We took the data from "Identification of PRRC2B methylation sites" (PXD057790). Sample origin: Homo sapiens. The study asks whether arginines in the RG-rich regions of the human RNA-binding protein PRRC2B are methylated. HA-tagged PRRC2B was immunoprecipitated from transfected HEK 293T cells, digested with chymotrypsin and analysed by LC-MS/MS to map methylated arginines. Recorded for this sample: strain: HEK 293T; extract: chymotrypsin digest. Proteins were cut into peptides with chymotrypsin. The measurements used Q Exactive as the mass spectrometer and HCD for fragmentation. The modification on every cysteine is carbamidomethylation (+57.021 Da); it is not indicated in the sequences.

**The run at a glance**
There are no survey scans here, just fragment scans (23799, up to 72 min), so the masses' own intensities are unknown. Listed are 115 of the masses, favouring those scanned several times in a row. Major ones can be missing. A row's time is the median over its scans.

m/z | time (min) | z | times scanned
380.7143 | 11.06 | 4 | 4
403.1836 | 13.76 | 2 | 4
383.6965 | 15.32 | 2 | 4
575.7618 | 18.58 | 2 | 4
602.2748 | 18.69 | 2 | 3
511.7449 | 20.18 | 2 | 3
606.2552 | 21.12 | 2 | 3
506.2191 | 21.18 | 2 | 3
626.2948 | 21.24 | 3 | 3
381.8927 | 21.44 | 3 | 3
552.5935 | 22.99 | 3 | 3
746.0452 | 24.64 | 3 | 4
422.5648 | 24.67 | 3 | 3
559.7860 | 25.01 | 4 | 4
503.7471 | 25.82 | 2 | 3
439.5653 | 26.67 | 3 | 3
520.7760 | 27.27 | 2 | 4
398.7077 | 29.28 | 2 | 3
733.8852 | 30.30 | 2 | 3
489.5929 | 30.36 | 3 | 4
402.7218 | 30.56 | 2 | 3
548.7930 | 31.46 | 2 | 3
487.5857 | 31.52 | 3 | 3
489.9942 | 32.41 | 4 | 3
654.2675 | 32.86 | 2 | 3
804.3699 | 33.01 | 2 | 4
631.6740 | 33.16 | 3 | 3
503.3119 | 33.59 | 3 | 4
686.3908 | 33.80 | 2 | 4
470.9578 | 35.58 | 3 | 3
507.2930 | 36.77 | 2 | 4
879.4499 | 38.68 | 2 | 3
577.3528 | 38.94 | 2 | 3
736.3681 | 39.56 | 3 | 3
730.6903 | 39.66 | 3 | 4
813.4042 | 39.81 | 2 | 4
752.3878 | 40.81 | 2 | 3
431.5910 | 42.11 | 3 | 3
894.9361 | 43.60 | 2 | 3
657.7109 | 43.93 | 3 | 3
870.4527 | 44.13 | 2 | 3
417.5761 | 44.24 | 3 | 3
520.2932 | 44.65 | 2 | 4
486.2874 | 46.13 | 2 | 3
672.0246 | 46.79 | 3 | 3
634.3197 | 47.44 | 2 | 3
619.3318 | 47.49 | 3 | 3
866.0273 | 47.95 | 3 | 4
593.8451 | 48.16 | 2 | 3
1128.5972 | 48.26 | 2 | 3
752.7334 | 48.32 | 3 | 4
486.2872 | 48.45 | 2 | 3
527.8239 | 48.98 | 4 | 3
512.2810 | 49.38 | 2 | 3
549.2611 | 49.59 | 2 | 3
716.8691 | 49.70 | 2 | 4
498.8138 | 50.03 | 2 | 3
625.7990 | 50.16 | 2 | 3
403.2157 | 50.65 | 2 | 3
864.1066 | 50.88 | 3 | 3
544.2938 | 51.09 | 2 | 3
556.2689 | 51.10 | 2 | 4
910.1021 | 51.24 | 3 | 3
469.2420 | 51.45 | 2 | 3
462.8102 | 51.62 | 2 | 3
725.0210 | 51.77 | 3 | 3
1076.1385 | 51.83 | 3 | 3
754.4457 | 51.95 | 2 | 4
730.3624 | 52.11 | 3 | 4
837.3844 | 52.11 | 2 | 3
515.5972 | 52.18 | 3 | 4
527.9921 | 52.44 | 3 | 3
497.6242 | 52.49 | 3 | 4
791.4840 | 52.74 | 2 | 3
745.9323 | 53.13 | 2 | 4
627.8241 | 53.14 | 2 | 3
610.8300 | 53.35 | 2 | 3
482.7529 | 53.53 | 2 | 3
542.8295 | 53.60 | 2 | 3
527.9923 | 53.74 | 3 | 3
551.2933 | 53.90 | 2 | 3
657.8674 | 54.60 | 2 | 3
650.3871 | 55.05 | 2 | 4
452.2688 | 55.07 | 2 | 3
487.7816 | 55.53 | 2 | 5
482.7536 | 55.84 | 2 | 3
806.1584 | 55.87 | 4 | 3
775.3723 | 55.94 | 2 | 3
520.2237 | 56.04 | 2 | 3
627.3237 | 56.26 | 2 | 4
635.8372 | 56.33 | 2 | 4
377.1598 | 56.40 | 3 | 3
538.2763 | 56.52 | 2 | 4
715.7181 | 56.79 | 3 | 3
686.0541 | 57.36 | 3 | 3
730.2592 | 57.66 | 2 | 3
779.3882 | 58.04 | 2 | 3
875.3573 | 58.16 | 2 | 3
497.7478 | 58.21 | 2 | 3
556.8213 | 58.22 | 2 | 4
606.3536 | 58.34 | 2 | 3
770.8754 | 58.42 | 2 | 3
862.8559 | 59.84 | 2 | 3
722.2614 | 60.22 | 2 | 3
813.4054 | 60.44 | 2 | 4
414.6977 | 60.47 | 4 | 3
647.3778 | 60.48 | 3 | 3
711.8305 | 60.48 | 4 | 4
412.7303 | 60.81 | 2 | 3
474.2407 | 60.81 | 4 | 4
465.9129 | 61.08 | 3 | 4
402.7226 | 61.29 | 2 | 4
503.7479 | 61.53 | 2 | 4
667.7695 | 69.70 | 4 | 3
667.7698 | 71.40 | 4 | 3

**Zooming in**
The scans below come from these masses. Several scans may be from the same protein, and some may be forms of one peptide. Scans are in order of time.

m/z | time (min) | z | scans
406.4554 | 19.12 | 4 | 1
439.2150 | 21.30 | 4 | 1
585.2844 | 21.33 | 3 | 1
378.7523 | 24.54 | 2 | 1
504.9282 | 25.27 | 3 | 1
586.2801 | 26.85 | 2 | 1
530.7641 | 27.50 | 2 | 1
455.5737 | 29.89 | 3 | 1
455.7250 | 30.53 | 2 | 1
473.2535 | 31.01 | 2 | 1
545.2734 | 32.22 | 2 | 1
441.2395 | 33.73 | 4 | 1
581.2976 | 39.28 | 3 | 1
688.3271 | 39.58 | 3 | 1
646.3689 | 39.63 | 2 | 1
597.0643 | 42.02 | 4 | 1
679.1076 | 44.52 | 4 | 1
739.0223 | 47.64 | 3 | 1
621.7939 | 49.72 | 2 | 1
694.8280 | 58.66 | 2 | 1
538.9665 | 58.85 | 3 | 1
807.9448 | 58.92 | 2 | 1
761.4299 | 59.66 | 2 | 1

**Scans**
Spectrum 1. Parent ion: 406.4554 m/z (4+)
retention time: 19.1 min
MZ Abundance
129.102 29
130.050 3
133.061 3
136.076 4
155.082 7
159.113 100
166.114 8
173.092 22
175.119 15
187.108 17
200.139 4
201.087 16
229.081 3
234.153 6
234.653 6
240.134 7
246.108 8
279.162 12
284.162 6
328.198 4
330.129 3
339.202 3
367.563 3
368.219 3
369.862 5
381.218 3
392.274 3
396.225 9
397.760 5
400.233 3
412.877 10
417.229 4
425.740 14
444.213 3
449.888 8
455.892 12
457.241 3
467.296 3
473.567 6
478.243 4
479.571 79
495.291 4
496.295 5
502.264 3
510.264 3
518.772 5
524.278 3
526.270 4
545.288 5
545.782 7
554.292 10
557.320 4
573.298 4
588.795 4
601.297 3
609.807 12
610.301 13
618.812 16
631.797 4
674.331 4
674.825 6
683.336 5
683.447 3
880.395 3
Ranking:
1. SVAEEAADRHPERR - 0.99
Annotation:
175.119	y(1)
166.114	y(2)^2
557.320	y(4)
279.162	y(4)^2
425.740	y(6)^2
284.162	y(6)^3
518.772	y(8)^2
554.292	y(9)^2
369.862	y(9)^3
618.812	y(10)^2
412.877	y(10)^3
683.336	y(11)^2
455.892	y(11)^3
479.571	y(12)^3
187.108	b(2)
417.229	y(6)-NH3^2
510.264	y(8)-NH3^2
545.288	y(9)-H2O^2
545.782	y(9)-NH3^2
609.807	y(10)-H2O^2
610.301	y(10)-NH3^2
674.331	y(11)-H2O^2
674.825	y(11)-NH3^2
240.134	b(3)-H2O
159.113	a(2)
173.092	internal AE-CO
201.087	internal AE
330.129	internal AEE

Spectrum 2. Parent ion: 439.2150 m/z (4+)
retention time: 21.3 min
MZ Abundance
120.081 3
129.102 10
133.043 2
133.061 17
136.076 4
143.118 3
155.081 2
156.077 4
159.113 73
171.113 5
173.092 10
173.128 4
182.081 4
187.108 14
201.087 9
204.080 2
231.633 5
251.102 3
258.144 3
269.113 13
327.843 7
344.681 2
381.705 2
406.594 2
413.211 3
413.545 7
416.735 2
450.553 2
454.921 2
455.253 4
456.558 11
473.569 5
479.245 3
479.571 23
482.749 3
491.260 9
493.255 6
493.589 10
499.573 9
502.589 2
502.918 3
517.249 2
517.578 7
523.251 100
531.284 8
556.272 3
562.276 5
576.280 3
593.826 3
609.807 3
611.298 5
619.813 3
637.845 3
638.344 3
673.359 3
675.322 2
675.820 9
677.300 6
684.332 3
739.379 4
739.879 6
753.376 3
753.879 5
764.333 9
Against scan 1, this peptide measures about 131.04 Da heavier. The peaks in common include that scan's b(2). Shifted by that mass, divided by the ion's charge: that scan's y(2)^2 to 231.633 (y(3)^2 here), y(4)^2 to 344.681 (y(5)^2 here), y(6)^2 to 491.260 (y(7)^2 here), y(6)^3 to 327.843 (y(7)^3 here), y(9)^2 to 619.813 (y(10)^2 here).
Ranking:
1. SVAEEAADRHPERRM - 0.99
Annotation:
231.633	y(3)^2
344.681	y(5)^2
413.211	y(6)^2
491.260	y(7)^2
327.843	y(7)^3
619.813	y(10)^2
413.545	y(10)^3
684.332	y(11)^2
456.558	y(11)^3
499.573	y(12)^3
523.251	y(13)^3
556.272	y(14)^3
187.108	b(2)
258.144	b(3)
482.749	y(7)-NH3^2
611.298	y(10)-NH3^2
675.322	y(11)-H2O^2
675.820	y(11)-NH3^2
159.113	a(2)
143.118	internal VA-CO
171.113	internal VA
173.092	internal AE-CO
201.087	internal AE

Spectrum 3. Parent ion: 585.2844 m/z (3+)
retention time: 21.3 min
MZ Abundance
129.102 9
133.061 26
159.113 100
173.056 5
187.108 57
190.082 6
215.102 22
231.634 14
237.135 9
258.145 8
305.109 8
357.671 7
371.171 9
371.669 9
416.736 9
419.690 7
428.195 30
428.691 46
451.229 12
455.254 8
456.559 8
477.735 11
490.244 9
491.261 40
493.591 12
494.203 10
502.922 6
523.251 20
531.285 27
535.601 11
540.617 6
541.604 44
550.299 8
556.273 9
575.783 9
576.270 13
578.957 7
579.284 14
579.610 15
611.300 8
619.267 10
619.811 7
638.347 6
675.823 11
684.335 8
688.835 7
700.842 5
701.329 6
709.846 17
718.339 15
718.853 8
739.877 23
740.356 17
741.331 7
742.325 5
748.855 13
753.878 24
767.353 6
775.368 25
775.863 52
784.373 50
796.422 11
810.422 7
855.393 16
Same neutral mass as scan 2, in a different charge state and at about the same time. Recurring here: scan 2's b(2), b(3), y(3)^2, y(7)^2, y(10)^2, y(11)^2, y(13)^3 and y(14)^3.
Ranking:
1. SVAEEAADRHPERRM - 0.90
Annotation:
231.634	y(3)^2
491.261	y(7)^2
619.811	y(10)^2
684.335	y(11)^2
748.855	y(12)^2
784.373	y(13)^2
523.251	y(13)^3
556.273	y(14)^3
187.108	b(2)
258.145	b(3)
575.783	y(9)-NH3^2
611.300	y(10)-NH3^2
675.823	y(11)-NH3^2
775.368	y(13)-H2O^2
775.863	y(13)-NH3^2
159.113	a(2)
579.284	parent-H2O^3
579.610	parent-NH3^3

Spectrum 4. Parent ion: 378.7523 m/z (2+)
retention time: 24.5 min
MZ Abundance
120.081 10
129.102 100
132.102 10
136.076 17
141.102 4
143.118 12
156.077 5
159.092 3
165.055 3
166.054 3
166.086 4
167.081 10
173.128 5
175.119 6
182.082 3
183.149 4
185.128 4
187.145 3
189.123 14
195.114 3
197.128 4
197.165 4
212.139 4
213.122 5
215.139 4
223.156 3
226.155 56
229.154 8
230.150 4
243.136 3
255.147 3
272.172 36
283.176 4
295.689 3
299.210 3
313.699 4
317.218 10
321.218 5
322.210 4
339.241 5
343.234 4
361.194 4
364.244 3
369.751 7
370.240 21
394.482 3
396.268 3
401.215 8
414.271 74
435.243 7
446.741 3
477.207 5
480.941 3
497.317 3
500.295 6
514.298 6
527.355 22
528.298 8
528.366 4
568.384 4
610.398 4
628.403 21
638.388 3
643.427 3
Ranking:
1. KTLPKGL - 0.99
Annotation:
132.102	y(1)
189.123	y(2)
317.218	y(3)
414.271	y(4)
527.355	y(5)
628.403	y(6)
230.150	b(2)
343.234	b(3)
568.384	b(5)
299.210	y(3)-H2O
610.398	y(6)-H2O
212.139	b(2)-H2O
213.122	b(2)-NH3
369.751	parent-H2O^2
370.240	parent-NH3^2
283.176	internal PKG
339.241	internal LPK

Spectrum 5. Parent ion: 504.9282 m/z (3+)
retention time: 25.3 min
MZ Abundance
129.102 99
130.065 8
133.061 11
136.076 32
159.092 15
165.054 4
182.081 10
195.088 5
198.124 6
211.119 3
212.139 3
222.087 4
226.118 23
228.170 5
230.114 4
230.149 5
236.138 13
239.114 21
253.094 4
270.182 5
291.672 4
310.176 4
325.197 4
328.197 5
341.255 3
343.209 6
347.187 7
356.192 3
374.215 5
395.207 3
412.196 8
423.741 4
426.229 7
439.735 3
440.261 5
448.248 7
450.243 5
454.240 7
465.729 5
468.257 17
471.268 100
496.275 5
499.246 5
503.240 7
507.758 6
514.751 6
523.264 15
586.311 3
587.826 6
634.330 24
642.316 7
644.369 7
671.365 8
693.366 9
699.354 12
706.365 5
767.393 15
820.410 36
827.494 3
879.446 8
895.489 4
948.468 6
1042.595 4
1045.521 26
Ranking:
1. TKTHPQWYPARQ - 0.99
Annotation:
374.215	y(3)
471.268	y(4)
236.138	y(4)^2
634.330	y(5)
820.410	y(6)
948.468	y(7)
1045.521	y(8)
523.264	y(8)^2
642.316	y(10)^2
706.365	y(11)^2
230.149	b(2)
468.257	b(4)
693.366	b(6)
347.187	b(6)^2
879.446	b(7)
454.240	y(4)-NH3
514.751	y(8)-NH3^2
212.139	b(2)-H2O
450.243	b(4)-H2O
226.118	b(4)-NH3^2
440.261	a(4)
211.119	internal TH-CO
239.114	internal TH
325.197	internal PAR
412.196	internal PQW
136.076	Imm-Y
159.092	Imm-W

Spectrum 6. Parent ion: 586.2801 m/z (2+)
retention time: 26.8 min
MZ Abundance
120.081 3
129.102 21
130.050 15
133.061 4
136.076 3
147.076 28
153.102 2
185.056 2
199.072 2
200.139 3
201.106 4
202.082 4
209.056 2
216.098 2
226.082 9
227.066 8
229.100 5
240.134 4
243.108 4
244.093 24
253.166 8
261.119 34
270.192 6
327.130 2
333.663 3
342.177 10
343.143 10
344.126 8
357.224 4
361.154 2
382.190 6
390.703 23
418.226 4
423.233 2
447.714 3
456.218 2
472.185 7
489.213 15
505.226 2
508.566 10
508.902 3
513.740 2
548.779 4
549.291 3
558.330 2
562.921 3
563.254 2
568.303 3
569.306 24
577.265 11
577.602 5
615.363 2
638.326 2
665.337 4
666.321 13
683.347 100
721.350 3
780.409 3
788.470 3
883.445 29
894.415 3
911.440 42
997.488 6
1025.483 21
Ranking:
1. LRSPDNPMNQ - 0.99
Annotation:
147.076	y(1)
261.119	y(2)
489.213	y(4)
270.192	b(2)
357.224	b(3)
569.306	b(5)
683.347	b(6)
342.177	b(6)^2
390.703	b(7)^2
911.440	b(8)
1025.483	b(9)
130.050	y(1)-NH3
243.108	y(2)-H2O
244.093	y(2)-NH3
472.185	y(4)-NH3
253.166	b(2)-NH3
665.337	b(6)-H2O
666.321	b(6)-NH3
333.663	b(6)-NH3^2
382.190	b(7)-NH3^2
894.415	b(8)-NH3
447.714	b(8)-NH3^2
883.445	a(8)
997.488	a(9)
201.106	internal PM-CO
229.100	internal PM
327.130	internal PDN
343.143	internal NPM
456.218	internal RSPD

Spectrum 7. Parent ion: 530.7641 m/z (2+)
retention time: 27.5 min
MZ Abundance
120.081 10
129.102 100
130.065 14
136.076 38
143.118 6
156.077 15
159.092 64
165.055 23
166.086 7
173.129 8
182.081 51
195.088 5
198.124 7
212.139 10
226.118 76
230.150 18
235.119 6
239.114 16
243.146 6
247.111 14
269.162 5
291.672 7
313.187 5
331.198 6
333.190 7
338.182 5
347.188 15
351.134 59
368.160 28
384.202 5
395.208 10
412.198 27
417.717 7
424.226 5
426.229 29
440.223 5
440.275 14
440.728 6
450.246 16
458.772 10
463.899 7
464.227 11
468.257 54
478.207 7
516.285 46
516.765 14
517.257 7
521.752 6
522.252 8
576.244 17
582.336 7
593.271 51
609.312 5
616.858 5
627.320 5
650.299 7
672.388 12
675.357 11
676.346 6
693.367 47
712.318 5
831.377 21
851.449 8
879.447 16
Against scan 5, the neutral mass is about 452.25 Da lighter. Shared peaks include that scan's b(2), b(4), b(6), b(6)^2 and b(7). Shifted by that mass: that scan's y(5) to 182.081 (y(1) here), y(6) to 368.160 (y(2) here), y(8) to 593.271 (y(4) here).
Ranking:
1. TKTHPQWY - 0.99
Annotation:
182.081	y(1)
368.160	y(2)
593.271	y(4)
831.377	y(6)
230.150	b(2)
331.198	b(3)
468.257	b(4)
693.367	b(6)
347.188	b(6)^2
879.447	b(7)
440.223	b(7)^2
478.207	y(3)-H2O
576.244	y(4)-NH3
212.139	b(2)-H2O
313.187	b(3)-H2O
450.246	b(4)-H2O
226.118	b(4)-NH3^2
675.357	b(6)-H2O
676.346	b(6)-NH3
338.182	b(6)-H2O^2
851.449	a(7)
522.252	parent-NH3^2
235.119	internal HP
239.114	internal TH
412.198	internal PQW
464.227	internal THPQ
136.076	Imm-Y
159.092	Imm-W

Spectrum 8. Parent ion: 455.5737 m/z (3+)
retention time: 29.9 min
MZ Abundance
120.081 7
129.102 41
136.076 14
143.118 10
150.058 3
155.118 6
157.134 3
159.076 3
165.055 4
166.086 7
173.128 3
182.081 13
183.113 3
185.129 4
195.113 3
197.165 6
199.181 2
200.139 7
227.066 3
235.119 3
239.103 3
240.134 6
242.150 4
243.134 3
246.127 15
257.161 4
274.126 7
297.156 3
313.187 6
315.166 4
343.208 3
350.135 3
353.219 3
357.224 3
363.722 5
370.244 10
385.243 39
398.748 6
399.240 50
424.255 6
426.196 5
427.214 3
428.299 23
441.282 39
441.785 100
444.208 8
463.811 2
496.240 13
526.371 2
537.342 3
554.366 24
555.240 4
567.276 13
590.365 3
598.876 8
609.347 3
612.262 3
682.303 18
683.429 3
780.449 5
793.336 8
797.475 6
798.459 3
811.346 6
Ranking:
1. KQLALEDAKEGY - 0.99
Annotation:
182.081	y(1)
239.103	y(2)
496.240	y(4)
567.276	y(5)
682.303	y(6)
811.346	y(7)
257.161	b(2)
370.244	b(3)
441.282	b(4)
554.366	b(5)
350.135	y(3)-H2O
793.336	y(7)-H2O
240.134	b(2)-NH3
120.081	b(2)-H2O^2
353.219	b(3)-NH3
424.255	b(4)-NH3
537.342	b(5)-NH3
526.371	a(5)
313.187	internal QLA
315.166	internal DAK
444.208	internal EDAK
136.076	Imm-Y

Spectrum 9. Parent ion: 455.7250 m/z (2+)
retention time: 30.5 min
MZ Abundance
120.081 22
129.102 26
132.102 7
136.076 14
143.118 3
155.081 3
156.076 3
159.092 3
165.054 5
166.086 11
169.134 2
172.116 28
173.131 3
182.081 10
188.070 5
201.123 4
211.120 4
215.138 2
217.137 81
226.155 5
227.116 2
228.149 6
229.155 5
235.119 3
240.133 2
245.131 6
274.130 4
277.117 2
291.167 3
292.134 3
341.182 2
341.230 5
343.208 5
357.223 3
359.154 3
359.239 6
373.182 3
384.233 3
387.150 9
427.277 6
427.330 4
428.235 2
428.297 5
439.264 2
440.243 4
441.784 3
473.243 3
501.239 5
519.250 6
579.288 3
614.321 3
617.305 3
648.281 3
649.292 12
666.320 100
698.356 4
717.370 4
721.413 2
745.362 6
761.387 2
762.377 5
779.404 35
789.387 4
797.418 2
Ranking:
1. MISREQF - 0.99
Annotation:
166.086	y(1)
579.288	y(4)
666.320	y(5)
779.404	y(6)
245.131	b(2)
617.305	b(5)
745.362	b(6)
373.182	b(6)^2
277.117	y(2)-NH3
649.292	y(5)-NH3
761.387	y(6)-H2O
762.377	y(6)-NH3
217.137	a(2)
717.370	a(6)
201.123	internal IS
357.223	internal ISR
501.239	internal SREQ
120.081	Imm-F

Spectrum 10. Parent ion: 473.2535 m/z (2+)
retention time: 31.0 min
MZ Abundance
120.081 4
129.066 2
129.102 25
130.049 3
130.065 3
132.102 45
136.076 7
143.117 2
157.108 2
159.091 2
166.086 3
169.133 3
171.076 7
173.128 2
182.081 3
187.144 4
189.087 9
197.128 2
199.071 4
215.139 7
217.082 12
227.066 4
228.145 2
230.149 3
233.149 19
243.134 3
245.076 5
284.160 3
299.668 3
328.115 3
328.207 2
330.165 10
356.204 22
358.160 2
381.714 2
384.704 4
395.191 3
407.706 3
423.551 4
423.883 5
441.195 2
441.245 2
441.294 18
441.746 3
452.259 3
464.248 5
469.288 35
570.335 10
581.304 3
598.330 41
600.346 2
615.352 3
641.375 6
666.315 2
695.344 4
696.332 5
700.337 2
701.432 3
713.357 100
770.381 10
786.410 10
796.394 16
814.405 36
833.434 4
Ranking:
1. RAQIEDTL - 0.99
Annotation:
132.102	y(1)
233.149	y(2)
228.145	b(2)
356.204	b(3)
469.288	b(4)
598.330	b(5)
299.668	b(5)^2
713.357	b(6)
814.405	b(7)
407.706	b(7)^2
215.139	y(2)-H2O
330.165	y(3)-H2O
452.259	b(4)-NH3
581.304	b(5)-NH3
695.344	b(6)-H2O
696.332	b(6)-NH3
796.394	b(7)-H2O
328.207	a(3)
441.294	a(4)
570.335	a(5)
786.410	a(7)
464.248	parent-H2O^2
189.087	internal DT-CO
199.071	internal DT-H2O
217.082	internal DT
227.066	internal ED-H2O
243.134	internal IE
245.076	internal ED
358.160	internal IED

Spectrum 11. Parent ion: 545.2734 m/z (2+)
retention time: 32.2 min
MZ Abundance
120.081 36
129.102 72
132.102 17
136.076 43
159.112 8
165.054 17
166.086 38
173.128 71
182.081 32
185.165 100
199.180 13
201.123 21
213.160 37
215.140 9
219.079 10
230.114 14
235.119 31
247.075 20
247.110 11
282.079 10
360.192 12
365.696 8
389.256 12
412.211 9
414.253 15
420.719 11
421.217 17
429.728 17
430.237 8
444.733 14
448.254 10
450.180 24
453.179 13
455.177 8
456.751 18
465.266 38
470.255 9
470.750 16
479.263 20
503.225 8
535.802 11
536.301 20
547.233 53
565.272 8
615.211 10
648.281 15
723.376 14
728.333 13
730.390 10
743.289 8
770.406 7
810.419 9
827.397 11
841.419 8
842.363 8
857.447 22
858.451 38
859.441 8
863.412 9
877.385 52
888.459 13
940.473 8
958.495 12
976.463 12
Ranking:
1. IVTQTPHYM - 0.99
Annotation:
450.180	y(3)
547.233	y(4)
648.281	y(5)
877.385	y(7)
976.463	y(8)
213.160	b(2)
470.750	b(8)^2
185.165	a(2)
136.076	Imm-Y

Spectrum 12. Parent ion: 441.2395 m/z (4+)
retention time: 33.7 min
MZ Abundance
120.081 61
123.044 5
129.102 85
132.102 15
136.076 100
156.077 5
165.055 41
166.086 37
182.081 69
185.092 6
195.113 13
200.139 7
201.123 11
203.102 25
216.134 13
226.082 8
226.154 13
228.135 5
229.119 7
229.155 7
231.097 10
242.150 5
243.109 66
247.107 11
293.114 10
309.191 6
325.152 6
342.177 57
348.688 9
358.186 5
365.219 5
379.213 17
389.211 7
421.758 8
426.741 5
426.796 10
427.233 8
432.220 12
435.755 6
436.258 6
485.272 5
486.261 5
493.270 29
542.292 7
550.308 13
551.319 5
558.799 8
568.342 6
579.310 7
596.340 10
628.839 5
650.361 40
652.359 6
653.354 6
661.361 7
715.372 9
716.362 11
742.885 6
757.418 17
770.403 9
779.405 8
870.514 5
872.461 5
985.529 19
Ranking:
1. SKAKNLDIDPKLQEY - 0.90
Annotation:
182.081	y(1)
389.211	y(6)^2
216.134	b(2)
757.418	b(7)
379.213	b(7)^2
435.755	b(8)^2
985.529	b(9)
493.270	b(9)^2
293.114	y(2)-H2O
596.340	internal PKLQE
136.076	Imm-Y
436.258	b(8)^2 M+1

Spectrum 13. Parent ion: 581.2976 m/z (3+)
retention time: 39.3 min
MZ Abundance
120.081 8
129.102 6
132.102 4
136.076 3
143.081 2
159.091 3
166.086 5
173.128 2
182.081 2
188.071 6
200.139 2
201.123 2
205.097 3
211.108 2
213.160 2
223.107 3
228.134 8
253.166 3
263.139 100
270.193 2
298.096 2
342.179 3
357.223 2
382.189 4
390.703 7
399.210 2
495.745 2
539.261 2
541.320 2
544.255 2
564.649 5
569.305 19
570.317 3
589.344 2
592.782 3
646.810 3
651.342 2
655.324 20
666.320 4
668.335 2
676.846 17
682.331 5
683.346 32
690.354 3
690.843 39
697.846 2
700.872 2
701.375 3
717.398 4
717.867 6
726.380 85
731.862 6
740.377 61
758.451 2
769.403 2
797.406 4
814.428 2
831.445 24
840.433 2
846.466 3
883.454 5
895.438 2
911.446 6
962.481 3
Compared with scan 6, the neutral mass is about 570.33 Da heavier. The peaks in common include scan 6's b(2), b(3), b(5), b(6), b(6)^2, b(7)^2 and b(8). Moved by the same mass: that scan's y(1) to 717.398 (y(6) here), y(2) to 831.445 (y(7) here).
Ranking:
1. LRSPDNPMNQRAVPF - 0.99
Annotation:
166.086	y(1)
263.139	y(2)
589.344	y(5)
717.398	y(6)
831.445	y(7)
962.481	y(8)
270.193	b(2)
357.223	b(3)
569.305	b(5)
683.346	b(6)
342.179	b(6)^2
390.703	b(7)^2
911.446	b(8)
655.324	b(11)^2
690.843	b(12)^2
740.377	b(13)^2
814.428	y(7)-NH3
253.166	b(2)-NH3
666.320	b(6)-NH3
382.189	b(7)-NH3^2
646.810	b(11)-NH3^2
682.331	b(12)-NH3^2
731.862	b(13)-NH3^2
399.210	internal NQR
120.081	Imm-F

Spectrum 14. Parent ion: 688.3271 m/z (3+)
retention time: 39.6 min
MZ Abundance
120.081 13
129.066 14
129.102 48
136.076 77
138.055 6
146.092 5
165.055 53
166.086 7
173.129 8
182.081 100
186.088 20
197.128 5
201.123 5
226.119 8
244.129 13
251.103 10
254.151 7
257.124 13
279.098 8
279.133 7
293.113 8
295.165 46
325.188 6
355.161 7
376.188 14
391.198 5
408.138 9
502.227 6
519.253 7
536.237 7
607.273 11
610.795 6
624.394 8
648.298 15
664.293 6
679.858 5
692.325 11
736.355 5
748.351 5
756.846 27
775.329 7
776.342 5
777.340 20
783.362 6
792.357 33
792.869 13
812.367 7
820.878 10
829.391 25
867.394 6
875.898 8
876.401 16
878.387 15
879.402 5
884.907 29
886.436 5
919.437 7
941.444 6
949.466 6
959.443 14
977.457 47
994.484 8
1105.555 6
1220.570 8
Ranking:
1. KDFQEETVKDYEAGQLY - 0.99
Annotation:
182.081	y(1)
295.165	y(2)
244.129	b(2)
391.198	b(3)
519.253	b(4)
648.298	b(5)
777.340	b(6)
878.387	b(7)
977.457	b(8)
1105.555	b(9)
1220.570	b(10)
610.795	b(10)^2
692.325	b(11)^2
756.846	b(12)^2
792.357	b(13)^2
820.878	b(14)^2
884.907	b(15)^2
941.444	b(16)^2
226.119	b(2)-H2O
502.227	b(4)-NH3
959.443	b(8)-H2O
783.362	b(13)-H2O^2
812.367	b(14)-NH3^2
875.898	b(15)-H2O^2
876.401	b(15)-NH3^2
949.466	a(8)
129.066	internal AG
173.129	internal TV-CO
186.088	internal GQ
201.123	internal TV
251.103	internal DY-CO
257.124	internal AGQ
279.098	internal DY
293.113	internal YE
408.138	internal DYE
536.237	internal KDYE
120.081	Imm-F
136.076	Imm-Y

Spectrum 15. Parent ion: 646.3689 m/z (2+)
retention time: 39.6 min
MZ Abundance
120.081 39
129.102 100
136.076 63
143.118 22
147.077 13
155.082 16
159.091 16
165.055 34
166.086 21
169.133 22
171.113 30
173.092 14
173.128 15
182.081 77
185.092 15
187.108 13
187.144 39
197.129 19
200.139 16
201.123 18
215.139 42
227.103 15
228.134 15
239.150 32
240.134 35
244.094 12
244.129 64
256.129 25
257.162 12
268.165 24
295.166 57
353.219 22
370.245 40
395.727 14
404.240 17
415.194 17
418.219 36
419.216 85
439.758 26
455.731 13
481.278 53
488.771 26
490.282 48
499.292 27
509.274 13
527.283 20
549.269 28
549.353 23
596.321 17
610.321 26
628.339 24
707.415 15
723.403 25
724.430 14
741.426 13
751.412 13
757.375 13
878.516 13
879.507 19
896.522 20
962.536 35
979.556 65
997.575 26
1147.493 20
Ranking:
1. QKLPVGTTATLY - 0.95
Annotation:
182.081	y(1)
295.166	y(2)
257.162	b(2)
370.245	b(3)
724.430	b(7)
896.522	b(9)
997.575	b(10)
499.292	b(10)^2
239.150	b(2)-H2O
240.134	b(2)-NH3
353.219	b(3)-NH3
707.415	b(7)-NH3
404.240	b(8)-H2O^2
878.516	b(9)-H2O
879.507	b(9)-NH3
439.758	b(9)-H2O^2
979.556	b(10)-H2O
490.282	b(10)-H2O^2
527.283	internal PVGTTA
136.076	Imm-Y

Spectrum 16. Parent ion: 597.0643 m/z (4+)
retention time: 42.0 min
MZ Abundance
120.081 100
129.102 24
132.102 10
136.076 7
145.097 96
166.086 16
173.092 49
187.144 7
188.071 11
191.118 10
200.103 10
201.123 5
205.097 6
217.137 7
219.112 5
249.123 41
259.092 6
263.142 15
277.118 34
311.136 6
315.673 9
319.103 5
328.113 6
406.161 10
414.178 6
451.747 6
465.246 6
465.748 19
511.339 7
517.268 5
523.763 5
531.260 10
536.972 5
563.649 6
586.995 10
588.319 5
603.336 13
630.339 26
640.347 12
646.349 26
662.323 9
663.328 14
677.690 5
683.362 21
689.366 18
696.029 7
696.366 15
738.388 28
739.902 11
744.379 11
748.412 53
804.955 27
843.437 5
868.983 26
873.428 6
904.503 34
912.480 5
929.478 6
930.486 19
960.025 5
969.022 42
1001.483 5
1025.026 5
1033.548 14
Ranking:
1. TAFEEAQLPRLKQENPNMRL - 0.99
Annotation:
132.102	y(1)
630.339	y(5)
315.673	y(5)^2
744.379	y(6)
873.428	y(7)
1001.483	y(8)
748.412	y(12)^2
804.955	y(13)^2
536.972	y(13)^3
868.983	y(14)^2
904.503	y(15)^2
603.336	y(15)^3
969.022	y(16)^2
646.349	y(16)^3
1033.548	y(17)^2
689.366	y(17)^3
738.388	y(18)^3
173.092	b(2)
739.902	y(12)-NH3^2
960.025	y(16)-H2O^2
1025.026	y(17)-NH3^2
145.097	a(2)
191.118	internal AF-CO
200.103	internal AQ
219.112	internal AF
249.123	internal FE-CO
259.092	internal EE
277.118	internal FE
406.161	internal FEE
120.081	Imm-F

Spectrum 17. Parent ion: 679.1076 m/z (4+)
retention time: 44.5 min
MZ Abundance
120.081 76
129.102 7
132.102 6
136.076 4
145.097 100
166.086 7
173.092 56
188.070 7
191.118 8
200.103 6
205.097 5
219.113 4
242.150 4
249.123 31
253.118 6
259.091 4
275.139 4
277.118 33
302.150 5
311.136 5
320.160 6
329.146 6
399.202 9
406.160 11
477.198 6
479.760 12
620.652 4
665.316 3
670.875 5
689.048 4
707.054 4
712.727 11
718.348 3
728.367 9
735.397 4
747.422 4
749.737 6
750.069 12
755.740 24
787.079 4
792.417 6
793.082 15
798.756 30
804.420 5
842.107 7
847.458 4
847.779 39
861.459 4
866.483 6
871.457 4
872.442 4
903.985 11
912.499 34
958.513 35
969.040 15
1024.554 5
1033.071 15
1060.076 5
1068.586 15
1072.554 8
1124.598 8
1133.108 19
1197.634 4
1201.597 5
Against scan 16, the neutral mass is about 328.17 Da heavier. Shared peaks include scan 16's b(2) and y(1). Shifted by that mass, divided by the ion's charge: that scan's y(5) to 958.513 (y(8) here), y(5)^2 to 479.760 (y(8)^2 here), y(6) to 1072.554 (y(9) here), y(7) to 1201.597 (y(10) here), y(12)^2 to 912.499 (y(15)^2 here).
Ranking:
1. TAFEEAQLPRLKQENPNMRLSQL - 0.99
Annotation:
132.102	y(1)
747.422	y(6)
861.459	y(7)
958.513	y(8)
479.760	y(8)^2
1072.554	y(9)
1201.597	y(10)
912.499	y(15)^2
969.040	y(16)^2
1033.071	y(17)^2
689.048	y(17)^3
1068.586	y(18)^2
712.727	y(18)^3
1133.108	y(19)^2
755.740	y(19)^3
1197.634	y(20)^2
798.756	y(20)^3
847.779	y(21)^3
871.457	y(22)^3
173.092	b(2)
320.160	b(3)
242.150	y(2)-H2O
903.985	y(15)-NH3^2
1024.554	y(17)-NH3^2
1060.076	y(18)-NH3^2
1124.598	y(19)-NH3^2
302.150	b(3)-H2O
145.097	a(2)
191.118	internal AF-CO
200.103	internal AQ
219.113	internal AF
249.123	internal FE-CO
259.091	internal EE
277.118	internal FE
311.136	internal EAQ-H2O
329.146	internal EAQ
406.160	internal FEE
477.198	internal AFEE
120.081	Imm-F

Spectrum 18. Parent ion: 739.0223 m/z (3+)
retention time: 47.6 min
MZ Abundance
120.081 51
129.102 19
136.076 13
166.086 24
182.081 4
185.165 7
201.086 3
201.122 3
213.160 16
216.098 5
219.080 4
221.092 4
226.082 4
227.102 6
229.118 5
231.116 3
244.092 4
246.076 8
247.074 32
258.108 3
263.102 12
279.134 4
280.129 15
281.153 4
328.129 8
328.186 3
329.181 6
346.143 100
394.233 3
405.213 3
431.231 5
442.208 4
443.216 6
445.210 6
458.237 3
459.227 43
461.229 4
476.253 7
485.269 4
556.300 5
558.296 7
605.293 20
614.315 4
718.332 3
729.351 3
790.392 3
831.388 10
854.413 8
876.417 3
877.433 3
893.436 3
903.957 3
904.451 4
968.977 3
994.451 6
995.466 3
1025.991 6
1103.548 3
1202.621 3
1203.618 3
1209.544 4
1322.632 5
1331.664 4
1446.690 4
Ranking:
1. AEKFEPEYSQIKQEVENF - 0.99
Annotation:
166.086	y(1)
280.129	y(2)
893.436	y(7)
201.086	b(2)
329.181	b(3)
476.253	b(4)
605.293	b(5)
831.388	b(7)
994.451	b(8)
1209.544	b(10)
1322.632	b(11)
854.413	b(14)^2
903.957	b(15)^2
263.102	y(2)-NH3
876.417	y(7)-NH3
458.237	b(4)-H2O
459.227	b(4)-NH3
201.122	internal EV-CO
216.098	internal SQ
226.082	internal EN-H2O
227.102	internal EP
229.118	internal EV
244.092	internal EN
258.108	internal QE
405.213	internal EKF
485.269	internal KQEV
120.081	Imm-F
136.076	Imm-Y
904.451	b(15)^2 M+1

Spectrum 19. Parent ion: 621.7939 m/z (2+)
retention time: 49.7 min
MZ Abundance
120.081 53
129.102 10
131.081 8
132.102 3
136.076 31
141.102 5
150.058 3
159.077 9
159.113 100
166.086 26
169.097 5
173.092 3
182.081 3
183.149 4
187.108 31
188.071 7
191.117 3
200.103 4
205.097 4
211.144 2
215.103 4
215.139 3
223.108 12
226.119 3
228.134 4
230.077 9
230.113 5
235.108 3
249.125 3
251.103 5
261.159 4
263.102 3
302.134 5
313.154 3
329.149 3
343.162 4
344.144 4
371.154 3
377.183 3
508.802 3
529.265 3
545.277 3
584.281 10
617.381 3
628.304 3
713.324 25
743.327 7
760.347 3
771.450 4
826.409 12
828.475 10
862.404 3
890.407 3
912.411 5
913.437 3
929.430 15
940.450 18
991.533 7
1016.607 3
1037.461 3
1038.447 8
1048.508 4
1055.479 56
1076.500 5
Ranking:
1. SVDNLERDFF picked at isotope +1 - 0.99
Annotation:
166.086	y(1)
313.154	y(2)
584.281	y(4)
713.324	y(5)
826.409	y(6)
940.450	y(7)
1055.479	y(8)
187.108	b(2)
302.134	b(3)
529.265	b(5)
929.430	b(8)
1076.500	b(9)
1037.461	y(8)-H2O
1038.447	y(8)-NH3
169.097	b(2)-H2O
912.411	b(8)-NH3
159.113	a(2)
1048.508	a(9)
215.103	internal VD
228.134	internal NL
230.077	internal DN
235.108	internal DF-CO
263.102	internal DF
343.162	internal DNL
120.081	Imm-F

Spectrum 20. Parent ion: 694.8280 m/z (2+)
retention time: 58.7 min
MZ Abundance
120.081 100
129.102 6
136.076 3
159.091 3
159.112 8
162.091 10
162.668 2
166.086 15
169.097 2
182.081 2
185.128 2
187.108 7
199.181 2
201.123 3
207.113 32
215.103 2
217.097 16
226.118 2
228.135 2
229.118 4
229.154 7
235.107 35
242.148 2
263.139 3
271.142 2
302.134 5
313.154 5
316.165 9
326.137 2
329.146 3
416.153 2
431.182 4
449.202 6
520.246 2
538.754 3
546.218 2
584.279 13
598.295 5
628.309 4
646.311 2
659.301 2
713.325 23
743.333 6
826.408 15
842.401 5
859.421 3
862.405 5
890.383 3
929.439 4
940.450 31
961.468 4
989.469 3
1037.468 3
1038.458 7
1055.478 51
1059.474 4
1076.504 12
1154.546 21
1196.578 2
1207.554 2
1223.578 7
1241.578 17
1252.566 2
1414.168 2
Ranking:
1. FSVDNLERDFF - 0.99
Annotation:
166.086	y(1)
313.154	y(2)
584.279	y(4)
713.325	y(5)
826.408	y(6)
940.450	y(7)
1055.478	y(8)
1154.546	y(9)
1241.578	y(10)
235.107	b(2)
449.202	b(4)
961.468	b(8)
1076.504	b(9)
538.754	b(9)^2
1223.578	b(10)
1037.468	y(8)-H2O
1038.458	y(8)-NH3
217.097	b(2)-H2O
316.165	b(3)-H2O
546.218	b(5)-NH3
659.301	b(6)-NH3
1059.474	b(9)-NH3
207.113	a(2)
159.112	internal SV-CO
169.097	internal SV-H2O
187.108	internal SV
215.103	internal VD
228.135	internal NL
302.134	internal SVD
329.146	internal VDN
120.081	Imm-F

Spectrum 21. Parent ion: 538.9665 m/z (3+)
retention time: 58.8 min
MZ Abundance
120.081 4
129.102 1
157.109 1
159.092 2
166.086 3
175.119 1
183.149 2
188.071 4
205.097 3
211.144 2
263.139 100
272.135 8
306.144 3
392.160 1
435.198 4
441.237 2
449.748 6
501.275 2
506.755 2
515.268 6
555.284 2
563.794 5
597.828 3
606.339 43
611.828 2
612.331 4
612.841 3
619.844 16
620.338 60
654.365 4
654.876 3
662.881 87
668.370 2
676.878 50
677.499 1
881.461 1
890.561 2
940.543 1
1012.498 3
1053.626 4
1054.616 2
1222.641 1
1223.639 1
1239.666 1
Ranking:
1. RDYPPLRMPIIPF - 0.99
Annotation:
166.086	y(1)
263.139	y(2)
272.135	b(2)
435.198	b(3)
449.748	b(7)^2
515.268	b(8)^2
563.794	b(9)^2
1239.666	b(10)
620.338	b(10)^2
676.878	b(11)^2
881.461	b(7)-NH3
441.237	b(7)-NH3^2
1012.498	b(8)-NH3
506.755	b(8)-NH3^2
555.284	b(9)-NH3^2
1222.641	b(10)-NH3
611.828	b(10)-NH3^2
668.370	b(11)-NH3^2
183.149	internal PL-CO
211.144	internal PL
120.081	Imm-F
1223.639	b(10)-NH3 M+1

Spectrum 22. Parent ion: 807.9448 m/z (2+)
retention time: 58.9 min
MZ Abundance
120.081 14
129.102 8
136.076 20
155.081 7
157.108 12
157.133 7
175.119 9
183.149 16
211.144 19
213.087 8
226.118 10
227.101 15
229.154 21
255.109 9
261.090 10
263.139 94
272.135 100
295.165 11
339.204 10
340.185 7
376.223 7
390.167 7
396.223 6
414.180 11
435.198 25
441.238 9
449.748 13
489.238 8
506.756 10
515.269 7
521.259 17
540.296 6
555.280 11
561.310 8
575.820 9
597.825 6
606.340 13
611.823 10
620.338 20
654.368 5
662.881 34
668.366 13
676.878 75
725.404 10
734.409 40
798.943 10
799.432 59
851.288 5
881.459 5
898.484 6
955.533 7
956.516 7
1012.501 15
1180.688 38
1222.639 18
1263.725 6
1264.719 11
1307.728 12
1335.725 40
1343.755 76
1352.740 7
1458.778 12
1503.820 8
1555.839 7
The same neutral mass as scan 21, in a different charge state and at about the same time. Shared peaks include scan 21's b(2), b(3), b(7)^2, b(8)^2, b(10)^2, b(11)^2 and y(2).
Ranking:
1. RDYPPLRMPIIPF - 0.99
Annotation:
263.139	y(2)
376.223	y(3)
1180.688	y(10)
1343.755	y(11)
1458.778	y(12)
272.135	b(2)
435.198	b(3)
898.484	b(7)
449.748	b(7)^2
515.269	b(8)^2
620.338	b(10)^2
1352.740	b(11)
676.878	b(11)^2
725.404	b(12)^2
255.109	b(2)-NH3
881.459	b(7)-NH3
441.238	b(7)-NH3^2
1012.501	b(8)-NH3
506.756	b(8)-NH3^2
555.280	b(9)-NH3^2
1222.639	b(10)-NH3
611.823	b(10)-NH3^2
1335.725	b(11)-NH3
668.366	b(11)-NH3^2
798.943	parent-H2O^2
799.432	parent-NH3^2
183.149	internal PL-CO
211.144	internal PL
120.081	Imm-F
136.076	Imm-Y

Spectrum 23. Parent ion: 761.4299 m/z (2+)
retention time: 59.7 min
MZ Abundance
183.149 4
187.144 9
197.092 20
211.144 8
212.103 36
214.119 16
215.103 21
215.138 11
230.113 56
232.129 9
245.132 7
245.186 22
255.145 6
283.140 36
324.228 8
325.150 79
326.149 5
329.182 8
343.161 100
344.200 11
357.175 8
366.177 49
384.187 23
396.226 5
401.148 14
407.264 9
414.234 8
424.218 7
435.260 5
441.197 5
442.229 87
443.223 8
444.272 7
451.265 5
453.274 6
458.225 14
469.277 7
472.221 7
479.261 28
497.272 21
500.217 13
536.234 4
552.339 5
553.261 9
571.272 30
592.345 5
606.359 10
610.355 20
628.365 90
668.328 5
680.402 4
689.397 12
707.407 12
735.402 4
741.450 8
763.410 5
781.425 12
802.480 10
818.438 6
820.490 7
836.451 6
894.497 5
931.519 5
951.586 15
Ranking:
1. (ac)-ATQVEPLLPGGATLL - 0.99
Annotation:
245.186	y(2)
628.365	y(7)
741.450	y(8)
951.586	y(10)
215.103	b(2)
343.161	b(3)
442.229	b(4)
571.272	b(5)
668.328	b(6)
894.497	b(8)
610.355	y(7)-H2O
197.092	b(2)-H2O
325.150	b(3)-H2O
424.218	b(4)-H2O
553.261	b(5)-H2O
414.234	a(4)
183.149	internal PL-CO
187.144	internal TL-CO
211.144	internal PL
212.103	internal PGG
215.138	internal TL
230.113	internal TQ
283.140	internal PGGA
324.228	internal PLL
329.182	internal TQV
357.175	internal QVE
384.187	internal PGGAT
458.225	internal TQVE
497.272	internal PGGATL

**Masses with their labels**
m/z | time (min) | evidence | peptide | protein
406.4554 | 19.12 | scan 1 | SVAEEAADRHPERR | CCDC124
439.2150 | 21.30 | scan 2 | SVAEEAADRHPERRM | CCDC124
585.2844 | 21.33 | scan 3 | SVAEEAADRHPERRM | CCDC124
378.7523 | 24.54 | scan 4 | KTLPKGL | LARP1
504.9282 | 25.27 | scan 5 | TKTHPQWYPARQ | TECR
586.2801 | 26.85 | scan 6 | LRSPDNPMNQ | CCDC124
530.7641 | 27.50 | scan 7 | TKTHPQWY | TECR
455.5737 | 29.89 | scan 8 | KQLALEDAKEGY | LARP1
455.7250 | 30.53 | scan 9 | MISREQF | LARP1
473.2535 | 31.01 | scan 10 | RAQIEDTL | CCDC124
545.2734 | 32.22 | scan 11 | IVTQTPHYM | LARP1
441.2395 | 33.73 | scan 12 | SKAKNLDIDPKLQEY | LARP1
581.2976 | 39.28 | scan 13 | LRSPDNPMNQRAVPF | CCDC124
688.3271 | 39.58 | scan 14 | KDFQEETVKDYEAGQLY | LARP1
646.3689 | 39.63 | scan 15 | QKLPVGTTATLY | TECR
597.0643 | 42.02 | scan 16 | TAFEEAQLPRLKQENPNMRL | CCDC124
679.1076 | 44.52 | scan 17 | TAFEEAQLPRLKQENPNMRLSQL | CCDC124
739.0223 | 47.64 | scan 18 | AEKFEPEYSQIKQEVENF | LARP1
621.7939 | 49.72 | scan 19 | SVDNLERDFF picked at isotope +1 | LARP1
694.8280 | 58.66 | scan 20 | FSVDNLERDFF | LARP1
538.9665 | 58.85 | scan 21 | RDYPPLRMPIIPF | TECR
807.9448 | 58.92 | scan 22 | RDYPPLRMPIIPF | TECR
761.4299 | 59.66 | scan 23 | (ac)-ATQVEPLLPGGATLL | LARP1

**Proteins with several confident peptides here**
- Scans 1, 2, 3, 6, 10, 13, 16 and 17: 7 peptides of Coiled-coil domain-containing protein 124 (CCDC124, Q96CT7). These scans cover residues 97-104, 155-169, 174-196 and 205-219 of its 223 residues.
- Scans 4, 8, 9, 11, 12, 14, 18, 19, 20 and 23: 10 peptides of La-related protein 1 (LARP1, Q6PKG0). These scans cover residues 2-16, 415-425, 539-545, 645-653, 692-709, 714-720, 936-947, 972-988 and 1000-1014 of its 1096 residues.
- Scans 5, 7, 15, 21 and 22: 4 peptides of Very-long-chain enoyl-CoA reductase (TECR, Q9NZ01). These scans cover residues 37-48, 66-77 and 294-306 of its 308 residues.